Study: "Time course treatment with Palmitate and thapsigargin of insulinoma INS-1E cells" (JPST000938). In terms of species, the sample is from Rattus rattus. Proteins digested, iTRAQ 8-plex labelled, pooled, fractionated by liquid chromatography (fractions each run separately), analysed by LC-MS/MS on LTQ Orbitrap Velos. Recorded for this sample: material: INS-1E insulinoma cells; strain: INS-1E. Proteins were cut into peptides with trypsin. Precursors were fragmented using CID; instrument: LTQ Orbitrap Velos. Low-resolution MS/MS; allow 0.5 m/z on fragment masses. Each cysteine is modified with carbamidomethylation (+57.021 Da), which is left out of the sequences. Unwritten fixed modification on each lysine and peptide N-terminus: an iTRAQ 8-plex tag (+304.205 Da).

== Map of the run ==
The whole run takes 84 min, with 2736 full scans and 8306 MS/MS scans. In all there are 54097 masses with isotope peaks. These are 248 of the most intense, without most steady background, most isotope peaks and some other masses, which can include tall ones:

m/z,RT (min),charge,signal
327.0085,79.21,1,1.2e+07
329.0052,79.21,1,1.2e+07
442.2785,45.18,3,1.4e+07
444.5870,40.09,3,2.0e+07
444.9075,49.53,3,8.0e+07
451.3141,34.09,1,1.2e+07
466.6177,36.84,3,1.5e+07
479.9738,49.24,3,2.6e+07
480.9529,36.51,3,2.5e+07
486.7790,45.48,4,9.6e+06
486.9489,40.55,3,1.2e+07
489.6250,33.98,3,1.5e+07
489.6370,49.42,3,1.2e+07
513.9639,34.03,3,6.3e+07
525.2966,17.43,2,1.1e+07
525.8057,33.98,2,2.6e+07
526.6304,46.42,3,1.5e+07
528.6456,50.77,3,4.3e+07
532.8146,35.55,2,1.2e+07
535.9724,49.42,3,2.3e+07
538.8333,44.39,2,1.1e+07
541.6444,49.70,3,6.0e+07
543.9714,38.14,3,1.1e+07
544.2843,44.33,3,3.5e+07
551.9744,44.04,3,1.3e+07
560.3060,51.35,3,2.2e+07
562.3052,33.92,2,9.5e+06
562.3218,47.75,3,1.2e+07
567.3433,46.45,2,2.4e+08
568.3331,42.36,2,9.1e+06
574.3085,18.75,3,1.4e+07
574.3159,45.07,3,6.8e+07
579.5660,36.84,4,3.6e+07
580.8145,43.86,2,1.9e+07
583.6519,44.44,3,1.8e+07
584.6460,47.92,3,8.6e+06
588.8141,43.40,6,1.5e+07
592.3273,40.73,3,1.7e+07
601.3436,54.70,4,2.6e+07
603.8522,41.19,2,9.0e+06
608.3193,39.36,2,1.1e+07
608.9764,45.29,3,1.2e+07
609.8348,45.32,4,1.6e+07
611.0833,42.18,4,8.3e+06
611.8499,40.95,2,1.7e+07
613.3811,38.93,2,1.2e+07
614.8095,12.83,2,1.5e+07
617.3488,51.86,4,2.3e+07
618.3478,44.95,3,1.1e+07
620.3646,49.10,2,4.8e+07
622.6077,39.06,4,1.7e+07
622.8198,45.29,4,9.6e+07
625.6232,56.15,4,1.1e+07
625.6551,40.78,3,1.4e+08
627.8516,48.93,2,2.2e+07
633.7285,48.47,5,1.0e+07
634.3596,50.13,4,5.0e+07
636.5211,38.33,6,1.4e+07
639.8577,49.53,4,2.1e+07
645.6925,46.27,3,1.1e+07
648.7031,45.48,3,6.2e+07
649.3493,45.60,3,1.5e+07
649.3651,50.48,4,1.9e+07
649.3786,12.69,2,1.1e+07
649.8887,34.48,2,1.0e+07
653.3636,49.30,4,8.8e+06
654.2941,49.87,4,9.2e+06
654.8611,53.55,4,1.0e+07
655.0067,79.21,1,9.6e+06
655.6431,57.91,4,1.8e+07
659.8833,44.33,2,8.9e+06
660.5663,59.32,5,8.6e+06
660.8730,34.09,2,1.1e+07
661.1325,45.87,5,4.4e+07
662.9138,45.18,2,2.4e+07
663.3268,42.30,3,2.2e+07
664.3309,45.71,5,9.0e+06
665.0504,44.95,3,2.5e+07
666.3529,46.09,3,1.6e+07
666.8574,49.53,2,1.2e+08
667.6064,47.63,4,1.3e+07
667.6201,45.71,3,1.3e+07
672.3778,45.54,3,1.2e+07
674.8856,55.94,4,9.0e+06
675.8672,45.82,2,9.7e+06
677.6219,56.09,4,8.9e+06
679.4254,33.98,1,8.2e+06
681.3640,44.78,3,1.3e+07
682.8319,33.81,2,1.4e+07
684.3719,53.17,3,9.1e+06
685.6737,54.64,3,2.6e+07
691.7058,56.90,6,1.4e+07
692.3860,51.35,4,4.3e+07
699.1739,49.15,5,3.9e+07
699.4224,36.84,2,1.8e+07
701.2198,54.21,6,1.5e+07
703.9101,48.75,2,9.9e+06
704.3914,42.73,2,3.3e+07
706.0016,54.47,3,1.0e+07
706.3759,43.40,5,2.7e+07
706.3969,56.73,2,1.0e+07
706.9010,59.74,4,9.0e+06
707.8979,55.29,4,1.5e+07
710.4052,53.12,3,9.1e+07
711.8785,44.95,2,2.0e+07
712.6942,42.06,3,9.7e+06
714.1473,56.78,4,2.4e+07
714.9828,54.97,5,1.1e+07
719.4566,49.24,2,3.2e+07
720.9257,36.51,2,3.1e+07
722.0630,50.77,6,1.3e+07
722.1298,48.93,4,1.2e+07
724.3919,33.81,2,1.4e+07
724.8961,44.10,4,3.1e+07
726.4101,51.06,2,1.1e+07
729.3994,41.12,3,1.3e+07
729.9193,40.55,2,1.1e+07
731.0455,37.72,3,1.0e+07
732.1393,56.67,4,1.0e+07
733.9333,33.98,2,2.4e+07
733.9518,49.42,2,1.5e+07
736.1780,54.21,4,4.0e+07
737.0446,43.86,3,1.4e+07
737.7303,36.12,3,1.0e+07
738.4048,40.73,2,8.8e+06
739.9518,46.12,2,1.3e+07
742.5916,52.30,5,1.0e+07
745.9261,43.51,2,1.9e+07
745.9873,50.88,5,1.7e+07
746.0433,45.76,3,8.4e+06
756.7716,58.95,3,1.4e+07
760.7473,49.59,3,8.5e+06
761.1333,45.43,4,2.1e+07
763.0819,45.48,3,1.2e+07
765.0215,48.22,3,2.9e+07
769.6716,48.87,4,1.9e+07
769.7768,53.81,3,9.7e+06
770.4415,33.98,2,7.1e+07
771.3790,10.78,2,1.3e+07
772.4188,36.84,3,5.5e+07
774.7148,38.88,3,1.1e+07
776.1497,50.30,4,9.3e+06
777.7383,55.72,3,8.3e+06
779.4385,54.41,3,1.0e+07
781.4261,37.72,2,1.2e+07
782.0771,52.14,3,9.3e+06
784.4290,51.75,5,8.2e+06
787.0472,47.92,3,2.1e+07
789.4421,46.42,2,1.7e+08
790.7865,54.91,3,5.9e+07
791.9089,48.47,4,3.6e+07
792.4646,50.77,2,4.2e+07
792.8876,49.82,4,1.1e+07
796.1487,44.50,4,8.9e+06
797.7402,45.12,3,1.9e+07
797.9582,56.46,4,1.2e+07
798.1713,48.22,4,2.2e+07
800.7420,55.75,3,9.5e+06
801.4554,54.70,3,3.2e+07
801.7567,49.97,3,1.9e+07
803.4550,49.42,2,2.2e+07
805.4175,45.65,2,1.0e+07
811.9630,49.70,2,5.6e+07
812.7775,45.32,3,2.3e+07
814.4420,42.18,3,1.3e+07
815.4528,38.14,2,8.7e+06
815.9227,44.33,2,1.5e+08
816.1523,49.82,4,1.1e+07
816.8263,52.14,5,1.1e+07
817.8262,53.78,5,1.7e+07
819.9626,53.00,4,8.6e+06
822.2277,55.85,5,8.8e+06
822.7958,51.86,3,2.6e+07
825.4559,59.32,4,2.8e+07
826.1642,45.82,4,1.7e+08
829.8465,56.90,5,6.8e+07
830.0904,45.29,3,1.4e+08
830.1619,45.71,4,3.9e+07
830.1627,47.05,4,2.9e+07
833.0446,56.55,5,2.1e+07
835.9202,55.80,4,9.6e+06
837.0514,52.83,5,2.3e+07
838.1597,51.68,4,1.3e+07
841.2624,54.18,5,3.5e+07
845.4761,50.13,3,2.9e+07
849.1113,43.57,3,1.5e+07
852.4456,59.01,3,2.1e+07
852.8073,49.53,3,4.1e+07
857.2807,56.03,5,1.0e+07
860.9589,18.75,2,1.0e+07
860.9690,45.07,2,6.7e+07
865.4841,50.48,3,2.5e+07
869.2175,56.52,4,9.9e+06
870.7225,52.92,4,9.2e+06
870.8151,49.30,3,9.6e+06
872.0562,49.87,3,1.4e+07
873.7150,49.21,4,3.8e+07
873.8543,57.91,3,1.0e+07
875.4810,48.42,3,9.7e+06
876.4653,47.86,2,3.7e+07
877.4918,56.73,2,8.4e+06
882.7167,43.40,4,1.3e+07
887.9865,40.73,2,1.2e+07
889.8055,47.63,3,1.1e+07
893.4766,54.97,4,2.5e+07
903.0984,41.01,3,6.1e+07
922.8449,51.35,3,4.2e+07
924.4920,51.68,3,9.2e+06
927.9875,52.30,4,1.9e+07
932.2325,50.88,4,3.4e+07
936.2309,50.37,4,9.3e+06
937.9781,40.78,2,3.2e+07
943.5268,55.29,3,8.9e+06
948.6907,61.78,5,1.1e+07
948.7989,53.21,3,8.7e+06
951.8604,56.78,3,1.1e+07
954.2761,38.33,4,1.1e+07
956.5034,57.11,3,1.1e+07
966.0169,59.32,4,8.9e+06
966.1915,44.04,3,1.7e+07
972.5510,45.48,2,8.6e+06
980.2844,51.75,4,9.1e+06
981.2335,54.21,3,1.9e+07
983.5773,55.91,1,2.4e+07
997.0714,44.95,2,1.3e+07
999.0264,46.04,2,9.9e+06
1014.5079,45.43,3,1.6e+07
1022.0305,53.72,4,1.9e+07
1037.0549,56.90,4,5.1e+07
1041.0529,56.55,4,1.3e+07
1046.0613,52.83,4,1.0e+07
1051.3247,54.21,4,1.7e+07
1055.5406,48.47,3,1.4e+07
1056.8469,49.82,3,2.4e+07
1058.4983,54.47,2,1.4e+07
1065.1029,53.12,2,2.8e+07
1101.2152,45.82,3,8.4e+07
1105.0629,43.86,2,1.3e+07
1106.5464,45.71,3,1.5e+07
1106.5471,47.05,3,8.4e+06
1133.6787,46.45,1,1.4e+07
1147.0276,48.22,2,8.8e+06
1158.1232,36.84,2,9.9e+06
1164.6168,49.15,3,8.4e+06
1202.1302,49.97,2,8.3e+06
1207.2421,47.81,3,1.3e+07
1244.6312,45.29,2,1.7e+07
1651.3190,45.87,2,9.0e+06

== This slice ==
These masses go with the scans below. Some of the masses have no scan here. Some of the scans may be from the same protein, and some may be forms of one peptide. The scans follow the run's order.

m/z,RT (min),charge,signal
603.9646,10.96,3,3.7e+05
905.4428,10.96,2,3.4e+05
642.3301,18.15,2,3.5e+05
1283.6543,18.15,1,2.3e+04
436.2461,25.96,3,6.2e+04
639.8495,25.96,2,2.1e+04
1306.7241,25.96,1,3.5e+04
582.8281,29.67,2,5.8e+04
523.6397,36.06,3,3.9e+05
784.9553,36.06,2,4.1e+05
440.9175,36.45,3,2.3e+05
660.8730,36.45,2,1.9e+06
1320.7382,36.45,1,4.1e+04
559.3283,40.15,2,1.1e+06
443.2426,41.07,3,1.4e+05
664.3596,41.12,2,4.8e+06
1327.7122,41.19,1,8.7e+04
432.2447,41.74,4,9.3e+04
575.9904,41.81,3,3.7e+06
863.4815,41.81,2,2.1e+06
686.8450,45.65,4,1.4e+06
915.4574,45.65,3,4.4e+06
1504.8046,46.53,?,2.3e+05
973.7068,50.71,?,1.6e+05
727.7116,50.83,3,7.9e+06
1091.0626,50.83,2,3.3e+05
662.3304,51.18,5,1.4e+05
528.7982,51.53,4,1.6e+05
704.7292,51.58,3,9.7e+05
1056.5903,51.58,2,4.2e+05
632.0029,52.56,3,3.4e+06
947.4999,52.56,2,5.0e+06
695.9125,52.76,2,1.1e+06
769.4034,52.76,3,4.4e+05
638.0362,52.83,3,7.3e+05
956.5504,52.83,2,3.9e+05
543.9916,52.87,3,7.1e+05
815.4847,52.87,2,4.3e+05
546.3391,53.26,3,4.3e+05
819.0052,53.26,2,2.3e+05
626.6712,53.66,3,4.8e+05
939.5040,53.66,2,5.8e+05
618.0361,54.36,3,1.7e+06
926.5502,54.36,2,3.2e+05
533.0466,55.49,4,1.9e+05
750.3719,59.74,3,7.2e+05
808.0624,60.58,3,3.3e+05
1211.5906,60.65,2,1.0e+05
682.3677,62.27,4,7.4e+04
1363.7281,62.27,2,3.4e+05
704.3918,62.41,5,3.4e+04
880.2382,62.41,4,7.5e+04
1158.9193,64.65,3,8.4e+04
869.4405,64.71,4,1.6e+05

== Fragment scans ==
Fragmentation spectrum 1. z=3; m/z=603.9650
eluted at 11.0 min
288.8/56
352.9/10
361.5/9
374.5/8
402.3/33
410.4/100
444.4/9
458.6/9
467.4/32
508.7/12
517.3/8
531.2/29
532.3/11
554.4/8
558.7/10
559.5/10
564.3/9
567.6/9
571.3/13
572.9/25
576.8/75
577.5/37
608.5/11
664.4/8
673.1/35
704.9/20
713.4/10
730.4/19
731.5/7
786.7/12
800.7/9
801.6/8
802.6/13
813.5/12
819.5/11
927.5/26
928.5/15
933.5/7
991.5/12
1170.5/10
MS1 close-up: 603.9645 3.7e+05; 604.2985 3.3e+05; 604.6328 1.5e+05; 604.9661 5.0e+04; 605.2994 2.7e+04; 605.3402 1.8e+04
Call: RDQDNM(ox)QAELNR [99%]
Protein: Kinesin-1 heavy chain (Kif5b, Q2PQA9, Rattus norvegicus)
Assigned peaks: 402.3: y_3, 531.2: y_4, 730.4: y_6, 991.5: y_8, 288.8: b_2++, 352.9: b_3++, 819.5: b_4, 410.4: b_4++, 933.5: b_5, 467.4: b_5++, 704.9: b_9++, 713.4: y_6-NH3, 532.3: y_4 13C, 731.5: y_6 13C

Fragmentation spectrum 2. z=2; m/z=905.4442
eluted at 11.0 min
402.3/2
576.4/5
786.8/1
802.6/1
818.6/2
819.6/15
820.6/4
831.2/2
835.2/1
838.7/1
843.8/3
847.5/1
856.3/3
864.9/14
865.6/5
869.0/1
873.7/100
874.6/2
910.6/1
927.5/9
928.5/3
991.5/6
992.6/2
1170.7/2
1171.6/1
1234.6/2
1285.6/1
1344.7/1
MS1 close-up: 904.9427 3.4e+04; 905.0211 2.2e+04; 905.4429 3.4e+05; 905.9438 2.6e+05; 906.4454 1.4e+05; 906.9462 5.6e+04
The same neutral mass as scan 1, at another charge and at about the same time. Shared peaks include that scan's b_4, y_3 and y_8.
Call: RDQDNM(ox)QAELNR [90%]
Protein: Kinesin-1 heavy chain (Kif5b, Q2PQA9, Rattus norvegicus)
Assigned peaks: 402.3: y_3, 991.5: y_8, 576.4: b_2, 819.6: b_4, 820.6: b_4 13C, 992.6: y_8 13C

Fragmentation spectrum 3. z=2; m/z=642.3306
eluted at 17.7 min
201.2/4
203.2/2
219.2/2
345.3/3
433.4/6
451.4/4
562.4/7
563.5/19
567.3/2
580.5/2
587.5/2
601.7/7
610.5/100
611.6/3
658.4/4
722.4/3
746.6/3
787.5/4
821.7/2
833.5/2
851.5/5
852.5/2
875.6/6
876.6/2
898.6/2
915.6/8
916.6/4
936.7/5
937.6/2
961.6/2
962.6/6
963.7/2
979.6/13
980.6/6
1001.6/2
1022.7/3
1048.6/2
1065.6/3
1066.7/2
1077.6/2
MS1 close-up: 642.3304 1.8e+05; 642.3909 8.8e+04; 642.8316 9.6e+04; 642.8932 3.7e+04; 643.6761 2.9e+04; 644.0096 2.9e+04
Call: QEALEM(ox)SR [90%]
Protein: ClpB family mitochondrial disaggregase (Clpb, A0ABK0M1M8, Rattus norvegicus)
Assigned peaks: 722.4: y_6, 851.5: y_7, 433.4: b_1, 562.4: b_2, 746.6: b_4, 875.6: b_5, 1022.7: b_6, 833.5: y_7-H2O, 852.5: y_7 13C, 876.6: b_5 13C

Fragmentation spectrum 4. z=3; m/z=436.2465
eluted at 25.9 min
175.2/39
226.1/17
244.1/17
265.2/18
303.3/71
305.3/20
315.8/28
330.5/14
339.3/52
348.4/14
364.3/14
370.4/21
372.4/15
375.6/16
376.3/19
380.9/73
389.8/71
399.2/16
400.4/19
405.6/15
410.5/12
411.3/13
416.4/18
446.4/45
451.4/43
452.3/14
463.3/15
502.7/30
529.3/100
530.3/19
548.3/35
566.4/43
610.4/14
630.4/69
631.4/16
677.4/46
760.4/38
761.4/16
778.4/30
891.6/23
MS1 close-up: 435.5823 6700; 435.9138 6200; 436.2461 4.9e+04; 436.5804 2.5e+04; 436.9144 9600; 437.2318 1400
Call: ENETLIQR [99%]
Protein: Parafibromin (Cdc73, Q4V8C8, Rattus norvegicus)
Assigned peaks: 175.2: y_1, 303.3: y_2, 416.4: y_3, 529.3: y_4, 265.2: y_4++, 630.4: y_5, 315.8: y_5++, 548.3: b_2, 677.4: b_3, 339.3: b_3++, 778.4: b_4, 389.8: b_4++, 891.6: b_5, 446.4: b_5++, 502.7: b_6++, 399.2: y_3-NH3, 760.4: b_4-H2O, 631.4: y_5 13C, 761.4: b_4-H2O 13C

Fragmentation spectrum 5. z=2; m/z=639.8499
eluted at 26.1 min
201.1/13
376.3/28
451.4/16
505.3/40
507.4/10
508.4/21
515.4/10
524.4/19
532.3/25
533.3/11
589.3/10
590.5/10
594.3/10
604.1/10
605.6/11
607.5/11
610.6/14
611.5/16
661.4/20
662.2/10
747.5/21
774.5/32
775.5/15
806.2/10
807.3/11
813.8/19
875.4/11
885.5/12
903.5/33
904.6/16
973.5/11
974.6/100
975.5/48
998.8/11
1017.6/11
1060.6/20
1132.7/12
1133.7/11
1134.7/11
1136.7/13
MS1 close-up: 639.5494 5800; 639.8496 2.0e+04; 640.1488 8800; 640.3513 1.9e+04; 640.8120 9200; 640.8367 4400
Call: AEIEQAASR [99%]
Protein: Thioredoxin domain containing 11 (Txndc11, B2RYB1, Rattus norvegicus)
Assigned peaks: 532.3: y_5, 661.4: y_6, 774.5: y_7, 903.5: y_8, 376.3: b_1, 505.3: b_2, 747.5: b_4, 1017.6: b_7, 885.5: y_8-H2O, 590.5: a_3, 533.3: y_5 13C, 662.2: y_6 13C, 775.5: y_7 13C, 904.6: y_8 13C

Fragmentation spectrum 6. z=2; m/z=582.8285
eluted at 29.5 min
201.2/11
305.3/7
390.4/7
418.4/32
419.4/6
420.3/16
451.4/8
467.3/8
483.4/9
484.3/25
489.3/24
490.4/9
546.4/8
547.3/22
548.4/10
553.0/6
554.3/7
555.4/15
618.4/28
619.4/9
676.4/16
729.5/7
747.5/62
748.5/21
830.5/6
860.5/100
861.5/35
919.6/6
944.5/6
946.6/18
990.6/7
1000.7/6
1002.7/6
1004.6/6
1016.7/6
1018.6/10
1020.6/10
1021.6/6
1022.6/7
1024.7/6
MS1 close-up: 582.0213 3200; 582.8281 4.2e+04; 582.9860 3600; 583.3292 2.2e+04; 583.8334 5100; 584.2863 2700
Call: LEEATAAR [99%]
Protein: Macoilin (Maco1, Q4V7D3, Rattus norvegicus)
Assigned peaks: 489.3: y_5, 618.4: y_6, 747.5: y_7, 547.3: b_2, 676.4: b_3, 919.6: b_6, 990.6: b_7, 830.5: b_5-H2O, 390.4: a_1, 418.4: b_1 or y_4, 490.4: y_5 13C, 548.4: b_2 13C, 619.4: y_6 13C, 748.5: y_7 13C

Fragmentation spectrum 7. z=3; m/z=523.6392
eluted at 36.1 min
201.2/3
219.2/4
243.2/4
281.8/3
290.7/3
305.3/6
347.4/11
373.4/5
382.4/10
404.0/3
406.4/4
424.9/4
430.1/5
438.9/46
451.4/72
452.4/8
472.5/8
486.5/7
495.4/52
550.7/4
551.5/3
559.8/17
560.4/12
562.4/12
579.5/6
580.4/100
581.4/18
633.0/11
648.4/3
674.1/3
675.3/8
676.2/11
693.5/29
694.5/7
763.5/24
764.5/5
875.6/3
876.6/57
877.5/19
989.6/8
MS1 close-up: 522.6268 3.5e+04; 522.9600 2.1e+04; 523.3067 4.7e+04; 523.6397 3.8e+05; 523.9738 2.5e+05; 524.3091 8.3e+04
Call: TNQDLLEK [99%]
Protein: Janus kinase and microtubule-interacting protein 1 (Jakmip1, Q3SWS9, Rattus norvegicus)
Assigned peaks: 451.4: y_1, 580.4: y_2, 290.7: y_2++, 693.5: y_3, 347.4: y_3++, 404.0: y_4++, 406.4: b_1, 648.4: b_3, 763.5: b_4, 382.4: b_4++, 876.6: b_5, 438.9: b_5++, 989.6: b_6, 495.4: b_6++, 559.8: b_7++, 562.4: y_2-H2O, 373.4: b_4-H2O++, 486.5: b_6-H2O++, 452.4: y_1 13C, 581.4: y_2 13C, 694.5: y_3 13C, 764.5: b_4 13C, 877.5: b_5 13C

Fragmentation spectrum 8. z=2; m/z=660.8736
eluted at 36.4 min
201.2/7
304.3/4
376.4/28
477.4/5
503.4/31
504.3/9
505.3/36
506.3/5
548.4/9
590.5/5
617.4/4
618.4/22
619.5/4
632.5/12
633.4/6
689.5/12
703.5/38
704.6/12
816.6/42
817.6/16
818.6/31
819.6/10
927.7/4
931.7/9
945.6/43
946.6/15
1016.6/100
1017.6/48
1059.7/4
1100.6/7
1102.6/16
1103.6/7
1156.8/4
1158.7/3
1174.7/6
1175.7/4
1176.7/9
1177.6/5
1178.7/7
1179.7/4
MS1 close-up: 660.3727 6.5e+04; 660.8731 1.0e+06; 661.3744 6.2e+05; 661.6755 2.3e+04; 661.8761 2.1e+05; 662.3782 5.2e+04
Call: AEIAEIQSR [99%]
Protein: RalA-binding protein 1 (Ralbp1, Q62796, Rattus norvegicus)
Assigned peaks: 503.4: y_4, 632.5: y_5, 703.5: y_6, 816.6: y_7, 945.6: y_8, 376.4: b_1, 505.3: b_2, 618.4: b_3, 689.5: b_4, 818.6: b_5, 931.7: b_6, 1059.7: b_7, 927.7: y_8-H2O, 477.4: a_2, 590.5: a_3, 504.3: y_4 13C, 506.3: b_2 13C, 619.5: b_3 13C, 633.4: y_5 13C, 704.6: y_6 13C, 817.6: y_7 13C, 819.6: b_5 13C, 946.6: y_8 13C

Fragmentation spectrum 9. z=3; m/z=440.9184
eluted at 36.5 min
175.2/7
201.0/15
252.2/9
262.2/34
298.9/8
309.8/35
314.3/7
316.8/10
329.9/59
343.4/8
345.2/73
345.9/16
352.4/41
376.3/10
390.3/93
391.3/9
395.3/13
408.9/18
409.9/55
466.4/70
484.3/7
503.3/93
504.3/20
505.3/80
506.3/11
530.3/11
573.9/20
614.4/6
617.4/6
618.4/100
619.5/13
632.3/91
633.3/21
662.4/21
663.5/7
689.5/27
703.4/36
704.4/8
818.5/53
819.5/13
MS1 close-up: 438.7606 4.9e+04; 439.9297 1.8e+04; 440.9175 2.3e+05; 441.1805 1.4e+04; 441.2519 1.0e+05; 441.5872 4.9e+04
The same neutral mass as scan 8, in a different charge state and at about the same time. The peaks in common include scan 8's b_1, b_2, b_3, b_4, b_5, y_4, y_5 and y_6.
Call: AEIAEIQSR [99%]
Protein: RalA-binding protein 1 (Ralbp1, Q62796, Rattus norvegicus)
Assigned peaks: 175.2: y_1, 262.2: y_2, 390.3: y_3, 503.3: y_4, 252.2: y_4++, 632.3: y_5, 316.8: y_5++, 703.4: y_6, 352.4: y_6++, 408.9: y_7++, 376.3: b_1, 505.3: b_2, 618.4: b_3, 689.5: b_4, 345.2: b_4++, 818.5: b_5, 409.9: b_5++, 466.4: b_6++, 530.3: b_7++, 573.9: b_8++, 614.4: y_5-H2O, 343.4: y_6-H2O++, 391.3: y_3 13C, 504.3: y_4 13C, 506.3: b_2 13C, 619.5: b_3 13C, 633.3: y_5 13C, 704.4: y_6 13C, 819.5: b_5 13C

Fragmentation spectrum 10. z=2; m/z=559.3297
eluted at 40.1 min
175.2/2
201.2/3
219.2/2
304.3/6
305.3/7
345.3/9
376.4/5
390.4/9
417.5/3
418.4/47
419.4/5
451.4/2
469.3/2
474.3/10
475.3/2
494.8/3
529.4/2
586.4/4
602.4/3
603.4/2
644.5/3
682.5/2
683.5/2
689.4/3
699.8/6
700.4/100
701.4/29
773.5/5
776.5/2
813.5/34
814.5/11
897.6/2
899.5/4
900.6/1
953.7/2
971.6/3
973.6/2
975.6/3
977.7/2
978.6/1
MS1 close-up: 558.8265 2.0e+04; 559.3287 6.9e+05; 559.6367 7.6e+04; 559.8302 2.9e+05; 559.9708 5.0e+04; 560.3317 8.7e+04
Call: LPEELGR [75%] or IPEELGR [5%] or LPEEIGR [5%]
Mass alone cannot separate the I and L versions.
Protein: Spectrin beta chain (Sptbn1, A6JQC5, Rattus norvegicus)
Assigned peaks (best match): 175.2: y_1, 345.3: y_3, 474.3: y_4, 700.4: y_6, 418.4: b_1, 644.5: b_3, 773.5: b_4, 586.4: y_5-NH3, 390.4: a_1, 419.4: b_1 13C, 475.3: y_4 13C, 701.4: y_6 13C

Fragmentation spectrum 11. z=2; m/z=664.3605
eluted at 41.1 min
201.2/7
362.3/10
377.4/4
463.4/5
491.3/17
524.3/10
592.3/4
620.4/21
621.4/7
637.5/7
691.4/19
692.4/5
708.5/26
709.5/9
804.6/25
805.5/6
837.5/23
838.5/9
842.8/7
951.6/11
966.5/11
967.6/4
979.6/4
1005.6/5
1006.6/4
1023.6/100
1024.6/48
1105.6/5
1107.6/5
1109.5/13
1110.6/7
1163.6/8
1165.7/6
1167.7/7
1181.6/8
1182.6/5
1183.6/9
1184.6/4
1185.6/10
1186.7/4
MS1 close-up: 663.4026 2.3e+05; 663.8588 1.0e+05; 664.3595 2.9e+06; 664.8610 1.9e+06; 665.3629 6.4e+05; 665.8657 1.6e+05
Call: GEEALFTTR [99%]
Protein: Translocation protein SEC62 (Sec62, Q7TP42, Rattus norvegicus)
Assigned peaks: 377.4: y_3, 524.3: y_4, 637.5: y_5, 708.5: y_6, 837.5: y_7, 966.5: y_8, 362.3: b_1, 491.3: b_2, 620.4: b_3, 691.4: b_4, 804.6: b_5, 951.6: b_6, 463.4: a_2, 592.3: a_3, 621.4: b_3 13C, 692.4: b_4 13C, 709.5: y_6 13C, 805.5: b_5 13C, 838.5: y_7 13C, 967.6: y_8 13C

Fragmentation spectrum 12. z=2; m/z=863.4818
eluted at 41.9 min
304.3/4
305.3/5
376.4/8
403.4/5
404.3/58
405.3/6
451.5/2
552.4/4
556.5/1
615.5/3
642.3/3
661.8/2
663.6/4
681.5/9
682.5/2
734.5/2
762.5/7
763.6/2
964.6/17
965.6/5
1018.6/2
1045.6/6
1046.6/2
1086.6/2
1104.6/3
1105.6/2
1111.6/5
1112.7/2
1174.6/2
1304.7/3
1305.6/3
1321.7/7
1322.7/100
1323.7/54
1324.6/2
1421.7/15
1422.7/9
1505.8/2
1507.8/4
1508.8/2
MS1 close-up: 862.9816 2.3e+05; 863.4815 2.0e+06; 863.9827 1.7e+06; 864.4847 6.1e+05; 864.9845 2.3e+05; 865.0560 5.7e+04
Call: VPNFPADETK [99%]
Protein: Glutamine--tRNA ligase (Qars1, Q66H61, Rattus norvegicus)
Assigned peaks: 451.5: y_1, 552.4: y_2, 681.5: y_3, 964.6: y_6, 1111.6: y_7, 1322.7: y_9, 661.8: y_9++, 404.3: b_1, 615.5: b_3, 762.5: b_4, 1045.6: b_7, 1174.6: b_8, 663.6: y_3-H2O, 1304.7: y_9-H2O, 1305.6: y_9-NH3, 376.4: a_1, 734.5: a_4, 405.3: b_1 13C, 682.5: y_3 13C, 763.6: b_4 13C, 965.6: y_6 13C, 1046.6: b_7 13C, 1112.7: y_7 13C, 1323.7: y_9 13C

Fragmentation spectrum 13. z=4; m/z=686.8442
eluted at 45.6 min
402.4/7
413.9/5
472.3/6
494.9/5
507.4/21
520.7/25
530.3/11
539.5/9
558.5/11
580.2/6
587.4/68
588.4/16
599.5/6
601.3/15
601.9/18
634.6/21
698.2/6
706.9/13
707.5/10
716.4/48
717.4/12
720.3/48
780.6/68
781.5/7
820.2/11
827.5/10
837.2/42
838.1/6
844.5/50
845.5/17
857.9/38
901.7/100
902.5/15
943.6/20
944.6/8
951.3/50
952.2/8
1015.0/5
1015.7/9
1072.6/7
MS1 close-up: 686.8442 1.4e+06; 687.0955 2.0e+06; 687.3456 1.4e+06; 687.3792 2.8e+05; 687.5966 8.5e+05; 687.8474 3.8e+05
Call: EFRFEPSSQM(ox)IEVQEGQNLR [99%]
Protein: Nodal modulator 1 (Nomo1, D3ZSA9, Rattus norvegicus)
Assigned peaks: 402.4: y_3, 530.3: y_4, 587.4: y_5, 716.4: y_6, 844.5: y_7, 943.6: y_8, 472.3: y_8++, 1072.6: y_9, 507.4: b_5++, 599.5: b_7++, 706.9: b_9++, 780.6: b_10++, 837.2: b_11++, 901.7: b_12++, 951.3: b_13++, 1015.0: b_14++, 827.5: y_7-NH3, 588.4: y_5 13C, 717.4: y_6 13C, 845.5: y_7 13C, 944.6: y_8 13C

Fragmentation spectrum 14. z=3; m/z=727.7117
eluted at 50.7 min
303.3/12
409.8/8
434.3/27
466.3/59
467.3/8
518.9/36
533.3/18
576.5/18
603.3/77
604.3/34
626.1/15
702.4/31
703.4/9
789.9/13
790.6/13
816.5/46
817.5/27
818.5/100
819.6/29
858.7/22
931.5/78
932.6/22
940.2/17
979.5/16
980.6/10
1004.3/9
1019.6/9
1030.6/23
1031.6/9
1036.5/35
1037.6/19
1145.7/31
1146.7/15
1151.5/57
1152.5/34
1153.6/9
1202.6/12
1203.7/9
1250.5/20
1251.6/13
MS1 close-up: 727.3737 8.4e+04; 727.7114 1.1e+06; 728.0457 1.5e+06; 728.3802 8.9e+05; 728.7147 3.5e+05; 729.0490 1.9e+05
Call: EVADVLVDGYNVHYGAR [99%]
Protein: ClpB family mitochondrial disaggregase (Clpb, A0ABK0M1M8, Rattus norvegicus)
Assigned peaks: 303.3: y_3, 466.3: y_4, 603.3: y_5, 702.4: y_6, 816.5: y_7, 979.5: y_8, 1036.5: y_9, 518.9: y_9++, 1151.5: y_10, 1250.5: y_11, 626.1: y_11++, 434.3: b_1, 533.3: b_2, 818.5: b_5, 409.8: b_5++, 931.5: b_6, 1030.6: b_7, 1145.7: b_8, 1202.6: b_9, 858.7: b_13++, 940.2: b_14++, 1004.3: b_16++, 576.5: y_10++ or a_3, 789.9: b_12++ or y_14++, 467.3: y_4 13C, 703.4: y_6 13C, 817.5: y_7 13C, 819.6: b_5 13C, 932.6: b_6 13C, 980.6: y_8 13C, 1031.6: b_7 13C, 1037.6: y_9 13C, 1146.7: b_8 13C, 1152.5: y_10 13C, 1203.7: b_9 13C, 1251.6: y_11 13C

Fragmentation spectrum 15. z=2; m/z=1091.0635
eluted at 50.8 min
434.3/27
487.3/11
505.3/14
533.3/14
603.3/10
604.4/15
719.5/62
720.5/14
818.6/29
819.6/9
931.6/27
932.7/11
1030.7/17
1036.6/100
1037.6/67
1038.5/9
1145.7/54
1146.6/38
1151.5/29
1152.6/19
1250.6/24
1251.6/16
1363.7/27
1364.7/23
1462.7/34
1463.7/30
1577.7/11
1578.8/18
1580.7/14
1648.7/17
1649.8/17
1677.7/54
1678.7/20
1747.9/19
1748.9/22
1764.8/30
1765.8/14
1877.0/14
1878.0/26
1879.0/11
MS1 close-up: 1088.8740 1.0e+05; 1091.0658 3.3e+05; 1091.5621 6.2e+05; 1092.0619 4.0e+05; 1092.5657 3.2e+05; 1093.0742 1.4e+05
Same neutral mass as scan 14, in a different charge state and at about the same time. The peaks in common include scan 14's b_5, b_6, b_7, b_8, y_5, y_9, y_10 and y_11.
Call: EVADVLVDGYNVHYGAR [99%]
Protein: ClpB family mitochondrial disaggregase (Clpb, A0ABK0M1M8, Rattus norvegicus)
Assigned peaks: 603.3: y_5, 1036.6: y_9, 1151.5: y_10, 1250.6: y_11, 1363.7: y_12, 1462.7: y_13, 1577.7: y_14, 1648.7: y_15, 1747.9: y_16, 434.3: b_1, 533.3: b_2, 604.4: b_3, 719.5: b_4, 818.6: b_5, 931.6: b_6, 1030.7: b_7, 1145.7: b_8, 1578.8: b_12, 505.3: a_2, 720.5: b_4 13C, 819.6: b_5 13C, 932.7: b_6 13C, 1037.6: y_9 13C, 1146.6: b_8 13C, 1152.6: y_10 13C, 1251.6: y_11 13C, 1364.7: y_12 13C, 1463.7: y_13 13C, 1649.8: y_15 13C, 1748.9: y_16 13C

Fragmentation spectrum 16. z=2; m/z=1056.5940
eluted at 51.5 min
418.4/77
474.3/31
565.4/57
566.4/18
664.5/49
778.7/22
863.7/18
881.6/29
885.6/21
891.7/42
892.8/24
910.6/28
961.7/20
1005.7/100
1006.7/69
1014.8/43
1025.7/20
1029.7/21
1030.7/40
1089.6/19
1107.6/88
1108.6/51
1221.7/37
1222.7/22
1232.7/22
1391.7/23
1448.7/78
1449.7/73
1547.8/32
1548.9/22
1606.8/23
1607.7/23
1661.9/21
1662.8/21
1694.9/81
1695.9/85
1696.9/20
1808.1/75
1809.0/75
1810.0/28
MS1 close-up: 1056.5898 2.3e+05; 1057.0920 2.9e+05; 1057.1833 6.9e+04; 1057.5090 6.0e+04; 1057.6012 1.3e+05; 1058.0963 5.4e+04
Call: IFVGGLNPEATEEK [99%]
Protein: Heterogeneous nuclear ribonucleoprotein A/B (Hnrnpab, A6HE59, Rattus norvegicus)
Assigned peaks: 881.6: y_5, 1107.6: y_7, 1221.7: y_8, 1391.7: y_10, 1448.7: y_11, 1547.8: y_12, 1694.9: y_13, 418.4: b_1, 565.4: b_2, 664.5: b_3, 778.7: b_5, 891.7: b_6, 1005.7: b_7, 1661.9: b_13, 1089.6: y_7-H2O, 863.7: a_6, 566.4: b_2 13C, 892.8: b_6 13C, 1006.7: b_7 13C, 1108.6: y_7 13C, 1222.7: y_8 13C, 1449.7: y_11 13C, 1548.9: y_12 13C, 1662.8: b_13 13C, 1695.9: y_13 13C

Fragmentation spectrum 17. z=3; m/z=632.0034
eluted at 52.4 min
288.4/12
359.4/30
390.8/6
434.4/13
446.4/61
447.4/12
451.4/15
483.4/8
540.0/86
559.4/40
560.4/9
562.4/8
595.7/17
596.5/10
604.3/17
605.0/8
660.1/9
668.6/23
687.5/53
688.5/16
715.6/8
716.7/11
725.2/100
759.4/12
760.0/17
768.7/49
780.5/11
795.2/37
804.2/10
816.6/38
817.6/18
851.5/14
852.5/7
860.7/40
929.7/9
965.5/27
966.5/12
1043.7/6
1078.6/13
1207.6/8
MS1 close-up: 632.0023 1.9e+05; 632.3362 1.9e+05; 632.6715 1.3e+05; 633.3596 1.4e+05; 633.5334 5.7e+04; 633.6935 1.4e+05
Call: EQW(diox)ANLEQLSAIR [90%]
Protein: Spectrin beta chain (Sptbn1, A6JQC5, Rattus norvegicus)
Assigned peaks: 288.4: y_2, 359.4: y_3, 446.4: y_4, 559.4: y_5, 687.5: y_6, 816.6: y_7, 929.7: y_8, 1043.7: y_9, 434.4: b_1, 562.4: b_2, 780.5: b_3, 390.8: b_3++, 851.5: b_4, 965.5: b_5, 483.4: b_5++, 1078.6: b_6, 540.0: b_6++, 1207.6: b_7, 604.3: b_7++, 668.6: b_8++, 725.2: b_9++, 768.7: b_10++, 804.2: b_11++, 860.7: b_12++, 795.2: b_11-H2O++, 447.4: y_4 13C, 560.4: y_5 13C, 688.5: y_6 13C, 817.6: y_7 13C, 852.5: b_4 13C, 966.5: b_5 13C

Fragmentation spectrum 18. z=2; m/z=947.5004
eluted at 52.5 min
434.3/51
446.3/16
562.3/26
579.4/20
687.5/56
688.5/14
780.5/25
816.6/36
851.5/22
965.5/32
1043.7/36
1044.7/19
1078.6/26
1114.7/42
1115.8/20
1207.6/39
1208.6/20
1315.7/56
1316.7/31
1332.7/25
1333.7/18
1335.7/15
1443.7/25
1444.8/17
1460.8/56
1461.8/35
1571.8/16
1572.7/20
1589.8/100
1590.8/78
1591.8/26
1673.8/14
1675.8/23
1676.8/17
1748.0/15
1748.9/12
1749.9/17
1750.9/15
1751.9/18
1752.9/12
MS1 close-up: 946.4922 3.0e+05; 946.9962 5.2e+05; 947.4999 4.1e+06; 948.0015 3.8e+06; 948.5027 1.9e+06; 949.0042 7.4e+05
Same neutral mass as scan 17, in a different charge state and at about the same time. Recurring here: that scan's b_4, b_5, b_6, b_7, y_4, y_6, y_7 and y_9.
Call: EQW(diox)ANLEQLSAIR [90%]
Protein: Spectrin beta chain (Sptbn1, A6JQC5, Rattus norvegicus)
Assigned peaks: 446.3: y_4, 687.5: y_6, 816.6: y_7, 1043.7: y_9, 1114.7: y_10, 1332.7: y_11, 1460.8: y_12, 434.3: b_1, 562.3: b_2, 780.5: b_3, 851.5: b_4, 965.5: b_5, 1078.6: b_6, 1207.6: b_7, 1335.7: b_8, 1443.7: y_12-NH3, 1589.8: b_11-NH3, 688.5: y_6 13C, 1044.7: y_9 13C, 1115.8: y_10 13C, 1208.6: b_7 13C, 1333.7: y_11 13C, 1444.8: y_12-NH3 13C, 1461.8: y_12 13C, 1590.8: b_11-NH3 13C

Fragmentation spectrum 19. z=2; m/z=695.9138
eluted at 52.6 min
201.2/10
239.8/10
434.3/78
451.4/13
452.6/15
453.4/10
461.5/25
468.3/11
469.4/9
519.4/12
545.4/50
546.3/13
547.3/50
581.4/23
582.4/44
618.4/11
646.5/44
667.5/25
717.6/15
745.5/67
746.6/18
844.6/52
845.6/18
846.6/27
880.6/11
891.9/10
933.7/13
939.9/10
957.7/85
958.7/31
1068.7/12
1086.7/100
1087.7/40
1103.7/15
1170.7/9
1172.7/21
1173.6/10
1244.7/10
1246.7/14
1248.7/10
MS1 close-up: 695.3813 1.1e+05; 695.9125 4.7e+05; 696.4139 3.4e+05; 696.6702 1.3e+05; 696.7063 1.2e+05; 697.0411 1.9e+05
Call: ELVAESLGIR [99%]
Protein: Cdc42-interacting protein 4 (Trip10, P97531, Rattus norvegicus)
Assigned peaks: 545.4: y_5, 745.5: y_7, 844.6: y_8, 957.7: y_9, 434.3: b_1, 547.3: b_2, 646.5: b_3, 717.6: b_4, 846.6: b_5, 933.7: b_6, 1103.7: b_8, 519.4: a_2, 618.4: a_3, 546.3: y_5 13C, 746.6: y_7 13C, 845.6: y_8 13C, 958.7: y_9 13C

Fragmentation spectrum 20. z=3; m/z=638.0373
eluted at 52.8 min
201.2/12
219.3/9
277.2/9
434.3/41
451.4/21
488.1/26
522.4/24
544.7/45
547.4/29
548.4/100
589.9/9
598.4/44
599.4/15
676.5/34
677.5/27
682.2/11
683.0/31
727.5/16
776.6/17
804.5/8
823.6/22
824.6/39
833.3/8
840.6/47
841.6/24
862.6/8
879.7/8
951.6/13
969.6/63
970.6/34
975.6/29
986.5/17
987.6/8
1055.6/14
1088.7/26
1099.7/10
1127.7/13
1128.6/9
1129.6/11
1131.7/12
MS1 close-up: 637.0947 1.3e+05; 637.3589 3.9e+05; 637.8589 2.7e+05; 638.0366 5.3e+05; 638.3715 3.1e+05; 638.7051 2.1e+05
Call: LSNGADILFEPK [99%]
Protein: Janus kinase and microtubule-interacting protein 1 (Jakmip1, Q3SWS9, Rattus norvegicus)
Assigned peaks: 451.4: y_1, 548.4: y_2, 677.5: y_3, 824.6: y_4, 676.5: b_4, 862.6: b_6, 975.6: b_7, 1088.7: b_8, 544.7: b_8++, 683.0: b_10++, 434.3: y_1-NH3

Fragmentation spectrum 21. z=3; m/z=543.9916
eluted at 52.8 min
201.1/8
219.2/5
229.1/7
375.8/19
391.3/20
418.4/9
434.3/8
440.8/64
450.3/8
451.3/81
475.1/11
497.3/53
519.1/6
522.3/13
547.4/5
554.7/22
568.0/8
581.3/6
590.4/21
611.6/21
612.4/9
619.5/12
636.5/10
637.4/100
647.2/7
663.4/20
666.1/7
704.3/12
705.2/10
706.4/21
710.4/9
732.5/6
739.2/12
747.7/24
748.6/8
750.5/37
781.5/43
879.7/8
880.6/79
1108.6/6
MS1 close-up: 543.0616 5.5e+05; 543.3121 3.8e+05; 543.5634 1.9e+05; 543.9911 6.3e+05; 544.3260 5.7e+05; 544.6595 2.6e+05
Call: LYEAVIDAK [99%]
Protein: DmX-like protein 1 (Dmxl1, A0A8I5ZU67, Rattus norvegicus)
Assigned peaks: 451.3: y_1, 522.3: y_2, 637.4: y_3, 750.5: y_4, 375.8: y_4++, 418.4: b_1, 581.3: b_2, 710.4: b_3, 781.5: b_4, 391.3: b_4++, 880.6: b_5, 440.8: b_5++, 497.3: b_6++, 1108.6: b_7, 554.7: b_7++, 590.4: b_8++, 434.3: y_1-NH3, 619.5: y_3-H2O, 732.5: y_4-H2O

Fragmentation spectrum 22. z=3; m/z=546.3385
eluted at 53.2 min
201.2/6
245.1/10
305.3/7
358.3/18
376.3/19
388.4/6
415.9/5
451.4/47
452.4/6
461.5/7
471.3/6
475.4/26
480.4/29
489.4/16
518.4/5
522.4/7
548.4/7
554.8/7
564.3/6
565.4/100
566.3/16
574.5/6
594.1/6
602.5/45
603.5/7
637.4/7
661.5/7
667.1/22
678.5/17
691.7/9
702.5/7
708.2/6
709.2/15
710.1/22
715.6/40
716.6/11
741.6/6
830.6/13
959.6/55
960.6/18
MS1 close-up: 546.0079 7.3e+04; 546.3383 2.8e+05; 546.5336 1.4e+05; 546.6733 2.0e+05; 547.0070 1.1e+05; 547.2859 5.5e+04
Call: ALLIDELNK [99%]
Protein: Anillin, actin binding protein (Anln, A0A8I6AE50, Rattus norvegicus)
Assigned peaks: 451.4: y_1, 565.4: y_2, 678.5: y_3, 518.4: y_6++, 376.3: b_1, 489.4: b_2, 602.5: b_3, 715.6: b_4, 358.3: b_4++, 830.6: b_5, 415.9: b_5++, 959.6: b_6, 480.4: b_6++, 594.1: b_8++, 548.4: y_2-NH3, 661.5: y_3-NH3, 574.5: a_3, 452.4: y_1 13C, 566.3: y_2 13C, 603.5: b_3 13C, 716.6: b_4 13C, 960.6: b_6 13C

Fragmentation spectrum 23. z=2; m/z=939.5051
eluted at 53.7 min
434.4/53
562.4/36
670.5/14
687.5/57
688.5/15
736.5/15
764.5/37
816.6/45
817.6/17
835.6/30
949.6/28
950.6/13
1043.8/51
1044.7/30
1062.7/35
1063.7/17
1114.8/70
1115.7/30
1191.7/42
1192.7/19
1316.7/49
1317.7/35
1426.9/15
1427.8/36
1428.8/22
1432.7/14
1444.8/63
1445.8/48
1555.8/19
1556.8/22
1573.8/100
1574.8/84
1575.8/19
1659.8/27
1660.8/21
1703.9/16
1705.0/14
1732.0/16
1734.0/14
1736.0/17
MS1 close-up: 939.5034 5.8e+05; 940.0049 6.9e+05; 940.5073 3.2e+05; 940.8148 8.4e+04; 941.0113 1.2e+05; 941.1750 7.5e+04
Relative to scan 18, this peptide measures about 15.99 Da lighter. The peaks in common include scan 18's b_1, b_2, y_6, y_7, y_9 and y_10. Moved by the same mass: that scan's b_3 to 764.5, b_4 to 835.6, b_5 to 949.6, b_6 to 1062.7, b_7 to 1191.7.
Call: EQW(ox)ANLEQLSAIR [90%]
Protein: Spectrin beta chain (Sptbn1, A6JQC5, Rattus norvegicus)
Assigned peaks: 687.5: y_6, 816.6: y_7, 1043.8: y_9, 1114.8: y_10, 1316.7: y_11, 1444.8: y_12, 434.4: b_1, 562.4: b_2, 764.5: b_3, 835.6: b_4, 949.6: b_5, 1062.7: b_6, 1191.7: b_7, 1432.7: b_9, 1703.9: b_12, 670.5: y_6-NH3, 1426.9: y_12-H2O, 1427.8: y_12-NH3, 736.5: a_3, 688.5: y_6 13C, 950.6: b_5 13C, 1044.7: y_9 13C, 1063.7: b_6 13C, 1115.7: y_10 13C, 1192.7: b_7 13C, 1317.7: y_11 13C, 1428.8: y_12-NH3 13C, 1445.8: y_12 13C, 1705.0: b_12 13C

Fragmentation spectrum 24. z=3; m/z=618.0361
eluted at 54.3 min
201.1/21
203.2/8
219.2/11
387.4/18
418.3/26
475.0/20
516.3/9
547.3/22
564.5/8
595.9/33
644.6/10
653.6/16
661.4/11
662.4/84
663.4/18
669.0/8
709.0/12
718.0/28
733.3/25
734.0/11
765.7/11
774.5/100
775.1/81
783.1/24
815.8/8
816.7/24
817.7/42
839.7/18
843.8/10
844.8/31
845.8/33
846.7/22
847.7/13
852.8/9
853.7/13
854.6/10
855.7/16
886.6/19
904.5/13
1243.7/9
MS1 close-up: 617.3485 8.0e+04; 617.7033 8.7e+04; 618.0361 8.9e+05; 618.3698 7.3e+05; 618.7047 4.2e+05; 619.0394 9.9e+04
Call: IEDLEKEVLR [99%]
Protein: PRKC apoptosis WT1 regulator protein (Pawr, Q62627, Rattus norvegicus)
Assigned peaks: 387.4: y_3, 516.3: y_4, 475.0: y_5++, 595.9: y_7++, 653.6: y_8++, 718.0: y_9++, 418.3: b_1, 547.3: b_2, 662.4: b_3, 904.5: b_5, 669.0: b_6++, 733.3: b_7++, 783.1: b_8++, 839.7: b_9++, 644.6: y_8-H2O++, 709.0: y_9-H2O++, 663.4: b_3 13C

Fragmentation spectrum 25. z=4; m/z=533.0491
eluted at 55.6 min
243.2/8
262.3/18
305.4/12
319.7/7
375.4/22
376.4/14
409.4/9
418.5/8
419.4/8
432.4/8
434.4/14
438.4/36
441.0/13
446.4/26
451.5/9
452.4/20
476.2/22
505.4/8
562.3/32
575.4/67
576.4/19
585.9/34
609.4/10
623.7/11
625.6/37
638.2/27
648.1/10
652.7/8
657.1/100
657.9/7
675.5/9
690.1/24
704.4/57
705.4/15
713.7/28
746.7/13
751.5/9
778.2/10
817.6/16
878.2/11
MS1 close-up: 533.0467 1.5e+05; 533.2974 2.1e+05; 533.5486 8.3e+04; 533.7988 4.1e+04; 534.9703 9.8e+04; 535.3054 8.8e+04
Call: M(ox)ADLEKLEEALSR [99%]
Protein: Leucine zipper protein 1 (Luzp1, Q9ESV1, Rattus norvegicus)
Assigned peaks: 262.3: y_2, 375.4: y_3, 446.4: y_4, 575.4: y_5, 704.4: y_6, 817.6: y_7, 409.4: y_7++, 625.6: y_8++, 690.1: y_9++, 746.7: y_10++, 452.4: b_1, 319.7: b_3++, 751.5: b_4, 441.0: b_5++, 657.1: b_6++, 713.7: b_7++, 778.2: b_8++, 878.2: b_10++, 505.4: b_2-H2O, 648.1: b_6-H2O++, 576.4: y_5 13C, 705.4: y_6 13C

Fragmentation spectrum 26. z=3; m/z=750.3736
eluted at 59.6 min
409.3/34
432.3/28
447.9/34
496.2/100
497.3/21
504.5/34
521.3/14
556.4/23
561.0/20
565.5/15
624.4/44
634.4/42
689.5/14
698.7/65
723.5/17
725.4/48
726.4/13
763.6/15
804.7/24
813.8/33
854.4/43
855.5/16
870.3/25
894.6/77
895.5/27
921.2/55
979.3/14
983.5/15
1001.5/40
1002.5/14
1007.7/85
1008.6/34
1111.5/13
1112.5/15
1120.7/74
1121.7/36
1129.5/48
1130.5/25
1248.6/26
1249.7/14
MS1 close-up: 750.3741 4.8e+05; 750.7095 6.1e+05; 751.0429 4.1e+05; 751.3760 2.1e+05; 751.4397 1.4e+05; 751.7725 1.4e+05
Call: SELLM(ox)IIQMETQSSM(diox)R [35%]
Protein: Importin 5 (Ipo5, A0ABK0LAL4, Rattus norvegicus), if the peptide is right
Assigned peaks: 870.3: y_7, 1001.5: y_8, 1129.5: y_9, 565.5: y_9++, 521.3: b_2, 634.4: b_3, 894.6: b_5, 1007.7: b_6, 1120.7: b_7, 561.0: b_7++, 1248.6: b_8, 1111.5: y_9-H2O, 1112.5: y_9-NH3, 556.4: y_9-H2O++, 895.5: b_5 13C, 1002.5: y_8 13C, 1008.6: b_6 13C, 1121.7: b_7 13C, 1130.5: y_9 13C, 1249.7: b_8 13C

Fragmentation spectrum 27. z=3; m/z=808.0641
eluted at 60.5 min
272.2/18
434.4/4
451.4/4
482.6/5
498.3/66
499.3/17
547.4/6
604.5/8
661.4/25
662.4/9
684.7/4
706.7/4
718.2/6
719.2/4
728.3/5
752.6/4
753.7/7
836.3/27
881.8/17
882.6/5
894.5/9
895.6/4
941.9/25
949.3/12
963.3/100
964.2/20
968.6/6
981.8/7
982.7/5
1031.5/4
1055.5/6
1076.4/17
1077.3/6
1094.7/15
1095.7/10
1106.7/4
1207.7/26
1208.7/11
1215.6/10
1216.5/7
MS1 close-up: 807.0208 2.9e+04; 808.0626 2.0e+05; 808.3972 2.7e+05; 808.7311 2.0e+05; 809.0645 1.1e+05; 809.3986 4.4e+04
Call: ELSM(ox)LSLICSCFYPEPR [99%]
Protein: Stathmin-2 (Stmn2, P21818, Rattus norvegicus)
Assigned peaks: 272.2: y_2, 498.3: y_4, 661.4: y_5, 968.6: y_7, 1055.5: y_8, 1215.6: y_9, 434.4: b_1, 547.4: b_2, 894.5: b_5, 1094.7: b_7, 1207.7: b_8, 604.5: b_8++, 684.7: b_9++, 881.8: b_12++, 963.3: b_13++, 1076.4: b_15++, 499.3: y_4 13C, 662.4: y_5 13C, 895.6: b_5 13C, 1095.7: b_7 13C, 1208.7: b_8 13C, 1216.5: y_9 13C

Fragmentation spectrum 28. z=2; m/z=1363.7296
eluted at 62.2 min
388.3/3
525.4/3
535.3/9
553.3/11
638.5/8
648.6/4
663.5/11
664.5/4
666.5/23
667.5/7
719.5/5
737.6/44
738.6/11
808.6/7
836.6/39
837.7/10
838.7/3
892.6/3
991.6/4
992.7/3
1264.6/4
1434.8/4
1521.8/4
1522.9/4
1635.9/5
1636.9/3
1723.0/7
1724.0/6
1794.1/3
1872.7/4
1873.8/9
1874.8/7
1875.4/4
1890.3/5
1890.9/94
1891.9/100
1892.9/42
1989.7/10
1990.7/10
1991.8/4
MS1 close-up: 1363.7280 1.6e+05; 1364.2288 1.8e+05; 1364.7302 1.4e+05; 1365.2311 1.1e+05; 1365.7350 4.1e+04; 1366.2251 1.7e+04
Call: TFIAVPASNSGLCIVNDELFVR [99%]
Protein: Nuclear RNA export factor 1 (Nxf1, O88984, Rattus norvegicus)
Assigned peaks: 663.5: y_5, 892.6: y_7, 991.6: y_8, 1264.6: y_10, 1434.8: y_12, 1521.8: y_13, 1635.9: y_14, 1723.0: y_15, 1794.1: y_16, 1890.9: y_17, 553.3: b_2, 666.5: b_3, 737.6: b_4, 836.6: b_5, 1873.8: y_17-NH3, 535.3: b_2-H2O, 648.6: b_3-H2O, 719.5: b_4-H2O, 525.4: a_2, 638.5: a_3, 808.6: a_5, 664.5: y_5 13C, 667.5: b_3 13C, 738.6: b_4 13C, 837.7: b_5 13C, 1522.9: y_13 13C, 1636.9: y_14 13C, 1724.0: y_15 13C, 1874.8: y_17-NH3 13C, 1891.9: y_17 13C

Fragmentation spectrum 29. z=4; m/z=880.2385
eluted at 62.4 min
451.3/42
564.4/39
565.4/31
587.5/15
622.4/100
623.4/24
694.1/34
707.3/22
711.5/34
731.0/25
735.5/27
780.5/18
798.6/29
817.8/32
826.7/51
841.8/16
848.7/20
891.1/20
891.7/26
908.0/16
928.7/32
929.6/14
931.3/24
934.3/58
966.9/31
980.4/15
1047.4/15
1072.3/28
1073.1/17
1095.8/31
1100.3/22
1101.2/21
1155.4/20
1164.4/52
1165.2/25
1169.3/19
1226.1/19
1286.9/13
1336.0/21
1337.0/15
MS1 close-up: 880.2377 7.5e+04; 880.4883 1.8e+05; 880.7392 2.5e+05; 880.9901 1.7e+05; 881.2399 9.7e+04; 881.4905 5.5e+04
Call: EFIYYADVKEPESFPFVILGNK [90%]
Protein: Ras-related protein Rab-9A (Rab9a, Q99P75, Rattus norvegicus)
Assigned peaks: 451.3: y_1, 622.4: y_3, 735.5: y_4, 848.7: y_5, 826.7: y_12++, 891.1: y_13++, 934.3: b_10++, 1047.4: b_12++, 1164.4: b_14++, 1336.0: b_17++, 623.4: y_3 13C

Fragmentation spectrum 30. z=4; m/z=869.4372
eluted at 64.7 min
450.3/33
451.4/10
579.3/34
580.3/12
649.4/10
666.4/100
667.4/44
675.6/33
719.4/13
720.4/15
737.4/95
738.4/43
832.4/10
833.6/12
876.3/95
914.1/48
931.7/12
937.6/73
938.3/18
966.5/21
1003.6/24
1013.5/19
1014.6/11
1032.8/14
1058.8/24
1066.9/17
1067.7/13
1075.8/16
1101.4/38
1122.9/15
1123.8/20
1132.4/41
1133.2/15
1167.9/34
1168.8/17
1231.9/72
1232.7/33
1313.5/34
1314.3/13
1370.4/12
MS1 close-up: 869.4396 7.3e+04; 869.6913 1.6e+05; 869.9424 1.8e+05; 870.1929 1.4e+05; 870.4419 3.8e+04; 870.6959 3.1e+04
Call: VLSTNTSDNIGGVHFTDSLAQYLASEFQR [90%]
Protein: Heat shock 70 kDa protein 14 (Hspa14, Q6AYB4, Rattus norvegicus)
Assigned peaks: 450.3: y_3, 579.3: y_4, 666.4: y_5, 737.4: y_6, 1013.5: y_8, 675.6: b_10++, 1075.8: b_18++, 1132.4: b_19++, 1167.9: b_20++, 1231.9: b_21++, 1313.5: b_22++, 649.4: y_5-NH3, 719.4: y_6-H2O, 720.4: y_6-NH3, 832.4: y_7-H2O, 833.6: y_7-NH3, 451.4: y_3 13C, 580.3: y_4 13C, 667.4: y_5 13C, 738.4: y_6 13C, 1014.6: y_8 13C

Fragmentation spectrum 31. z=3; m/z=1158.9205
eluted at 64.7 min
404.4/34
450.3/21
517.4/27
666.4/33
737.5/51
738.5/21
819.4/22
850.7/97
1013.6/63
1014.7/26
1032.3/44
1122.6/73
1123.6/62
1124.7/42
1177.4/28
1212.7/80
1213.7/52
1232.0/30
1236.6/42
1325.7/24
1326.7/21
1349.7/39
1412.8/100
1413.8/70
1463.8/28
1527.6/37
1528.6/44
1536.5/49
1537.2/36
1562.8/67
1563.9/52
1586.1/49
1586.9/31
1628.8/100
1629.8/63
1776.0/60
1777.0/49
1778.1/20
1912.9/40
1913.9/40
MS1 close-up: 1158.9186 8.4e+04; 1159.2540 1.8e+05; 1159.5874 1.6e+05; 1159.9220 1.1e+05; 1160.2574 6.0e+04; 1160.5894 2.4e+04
Same neutral mass as scan 30, at another charge and at about the same time. Recurring here: that scan's b_21++, y_3, y_5, y_6 and y_8.
Call: VLSTNTSDNIGGVHFTDSLAQYLASEFQR [99%]
Protein: Heat shock 70 kDa protein 14 (Hspa14, Q6AYB4, Rattus norvegicus)
Assigned peaks: 450.3: y_3, 666.4: y_5, 737.5: y_6, 1013.6: y_8, 1212.7: y_10, 1325.7: y_11, 1412.8: y_12, 1527.6: y_13, 1628.8: y_14, 1776.0: y_15, 1912.9: y_16, 1177.4: y_21++, 1536.5: y_28++, 404.4: b_1, 517.4: b_2, 819.4: b_5, 1122.6: b_8, 1236.6: b_9, 1349.7: b_10, 1463.8: b_12, 1562.8: b_13, 850.7: b_14++, 1032.3: b_17++, 1232.0: b_21++, 1586.9: b_27++, 738.5: y_6 13C, 1014.7: y_8 13C, 1123.6: b_8 13C, 1213.7: y_10 13C, 1326.7: y_11 13C, 1413.8: y_12 13C, 1563.9: b_13 13C, 1629.8: y_14 13C, 1777.0: y_15 13C, 1913.9: y_16 13C

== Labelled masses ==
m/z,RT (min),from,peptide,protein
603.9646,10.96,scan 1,RDQDNM(ox)QAELNR,Kif5b
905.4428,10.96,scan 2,RDQDNM(ox)QAELNR,Kif5b
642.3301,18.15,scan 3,QEALEM(ox)SR,Clpb
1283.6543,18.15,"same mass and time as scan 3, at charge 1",QEALEM(ox)SR,Clpb
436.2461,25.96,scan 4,ENETLIQR,Cdc73
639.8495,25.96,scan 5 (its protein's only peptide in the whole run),AEIEQAASR,Txndc11 (rests on one peptide)
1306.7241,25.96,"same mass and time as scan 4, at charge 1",ENETLIQR,Cdc73
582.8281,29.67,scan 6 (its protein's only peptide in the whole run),LEEATAAR,Maco1 (rests on one peptide)
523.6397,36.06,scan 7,TNQDLLEK,Jakmip1
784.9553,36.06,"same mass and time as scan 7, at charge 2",TNQDLLEK,Jakmip1
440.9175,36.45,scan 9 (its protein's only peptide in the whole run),AEIAEIQSR,Ralbp1 (rests on one peptide)
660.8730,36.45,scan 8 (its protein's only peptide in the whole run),AEIAEIQSR,Ralbp1 (rests on one peptide)
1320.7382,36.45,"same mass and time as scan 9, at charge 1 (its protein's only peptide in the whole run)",AEIAEIQSR,Ralbp1 (rests on one peptide)
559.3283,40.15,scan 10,LPEELGR (I or L uncertain),Sptbn1
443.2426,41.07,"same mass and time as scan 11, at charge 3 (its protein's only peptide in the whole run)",GEEALFTTR,Sec62 (rests on one peptide)
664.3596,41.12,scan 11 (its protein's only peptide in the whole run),GEEALFTTR,Sec62 (rests on one peptide)
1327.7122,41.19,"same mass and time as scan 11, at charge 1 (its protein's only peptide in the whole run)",GEEALFTTR,Sec62 (rests on one peptide)
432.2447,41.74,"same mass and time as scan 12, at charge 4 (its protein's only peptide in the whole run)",VPNFPADETK,Qars1 (rests on one peptide)
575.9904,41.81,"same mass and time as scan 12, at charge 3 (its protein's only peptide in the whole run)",VPNFPADETK,Qars1 (rests on one peptide)
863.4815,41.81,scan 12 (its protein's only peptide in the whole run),VPNFPADETK,Qars1 (rests on one peptide)
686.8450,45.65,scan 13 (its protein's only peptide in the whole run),EFRFEPSSQM(ox)IEVQEGQNLR,Nomo1 (rests on one peptide)
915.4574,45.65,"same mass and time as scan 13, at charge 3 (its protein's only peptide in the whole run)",EFRFEPSSQM(ox)IEVQEGQNLR,Nomo1 (rests on one peptide)
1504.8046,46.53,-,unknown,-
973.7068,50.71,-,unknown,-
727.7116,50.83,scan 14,EVADVLVDGYNVHYGAR,Clpb
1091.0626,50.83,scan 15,EVADVLVDGYNVHYGAR,Clpb
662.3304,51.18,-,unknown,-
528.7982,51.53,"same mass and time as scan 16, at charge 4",IFVGGLNPEATEEK,Hnrnpab
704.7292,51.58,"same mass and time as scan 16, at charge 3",IFVGGLNPEATEEK,Hnrnpab
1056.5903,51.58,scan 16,IFVGGLNPEATEEK,Hnrnpab
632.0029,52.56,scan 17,EQW(diox)ANLEQLSAIR,Sptbn1
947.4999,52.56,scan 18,EQW(diox)ANLEQLSAIR,Sptbn1
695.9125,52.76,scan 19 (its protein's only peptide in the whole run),ELVAESLGIR,Trip10 (rests on one peptide)
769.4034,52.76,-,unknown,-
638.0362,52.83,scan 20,LSNGADILFEPK,Jakmip1
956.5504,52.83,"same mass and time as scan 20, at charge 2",LSNGADILFEPK,Jakmip1
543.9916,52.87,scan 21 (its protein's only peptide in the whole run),LYEAVIDAK,Dmxl1 (rests on one peptide)
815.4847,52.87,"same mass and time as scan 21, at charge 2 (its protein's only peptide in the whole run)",LYEAVIDAK,Dmxl1 (rests on one peptide)
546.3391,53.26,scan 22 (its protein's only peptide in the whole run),ALLIDELNK,Anln (rests on one peptide)
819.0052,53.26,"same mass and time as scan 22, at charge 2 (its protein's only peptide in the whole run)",ALLIDELNK,Anln (rests on one peptide)
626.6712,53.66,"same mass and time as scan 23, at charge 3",EQW(ox)ANLEQLSAIR,Sptbn1
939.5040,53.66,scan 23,EQW(ox)ANLEQLSAIR,Sptbn1
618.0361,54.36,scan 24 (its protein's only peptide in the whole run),IEDLEKEVLR,Pawr (rests on one peptide)
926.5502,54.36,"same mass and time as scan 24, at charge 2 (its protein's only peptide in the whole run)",IEDLEKEVLR,Pawr (rests on one peptide)
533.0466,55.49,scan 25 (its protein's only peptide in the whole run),M(ox)ADLEKLEEALSR,Luzp1 (rests on one peptide)
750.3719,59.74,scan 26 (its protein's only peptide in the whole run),SELLM(ox)IIQMETQSSM(diox)R (only a guess),"Ipo5, if the peptide is right (rests on one peptide)"
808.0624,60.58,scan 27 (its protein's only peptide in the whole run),ELSM(ox)LSLICSCFYPEPR,Stmn2 (rests on one peptide)
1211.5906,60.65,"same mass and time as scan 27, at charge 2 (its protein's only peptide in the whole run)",ELSM(ox)LSLICSCFYPEPR,Stmn2 (rests on one peptide)
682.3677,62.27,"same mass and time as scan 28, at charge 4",TFIAVPASNSGLCIVNDELFVR,Nxf1
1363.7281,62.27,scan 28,TFIAVPASNSGLCIVNDELFVR,Nxf1
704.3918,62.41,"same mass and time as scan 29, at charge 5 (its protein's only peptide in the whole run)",EFIYYADVKEPESFPFVILGNK,Rab9a (rests on one peptide)
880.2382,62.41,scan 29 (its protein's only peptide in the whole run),EFIYYADVKEPESFPFVILGNK,Rab9a (rests on one peptide)
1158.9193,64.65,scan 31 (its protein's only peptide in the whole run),VLSTNTSDNIGGVHFTDSLAQYLASEFQR,Hspa14 (rests on one peptide)
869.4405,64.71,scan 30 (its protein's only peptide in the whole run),VLSTNTSDNIGGVHFTDSLAQYLASEFQR,Hspa14 (rests on one peptide)

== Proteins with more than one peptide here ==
- Scans 3, 14 and 15: 2 peptides of ClpB family mitochondrial disaggregase (Clpb, A0ABK0M1M8, Rattus norvegicus). These scans cover residues 481-488 and 574-590 of its 750 residues.
- Scans 7 and 20: 2 peptides of Janus kinase and microtubule-interacting protein 1 (Jakmip1, Q3SWS9, Rattus norvegicus). These scans cover residues 562-569 and 611-622 of its 626 residues.
- Scans 10, 17, 18 and 23: 2 peptides of Spectrin beta chain (Sptbn1, A6JQC5, Rattus norvegicus). These scans cover residues 724-736 and 1828-1834 of its 2363 residues.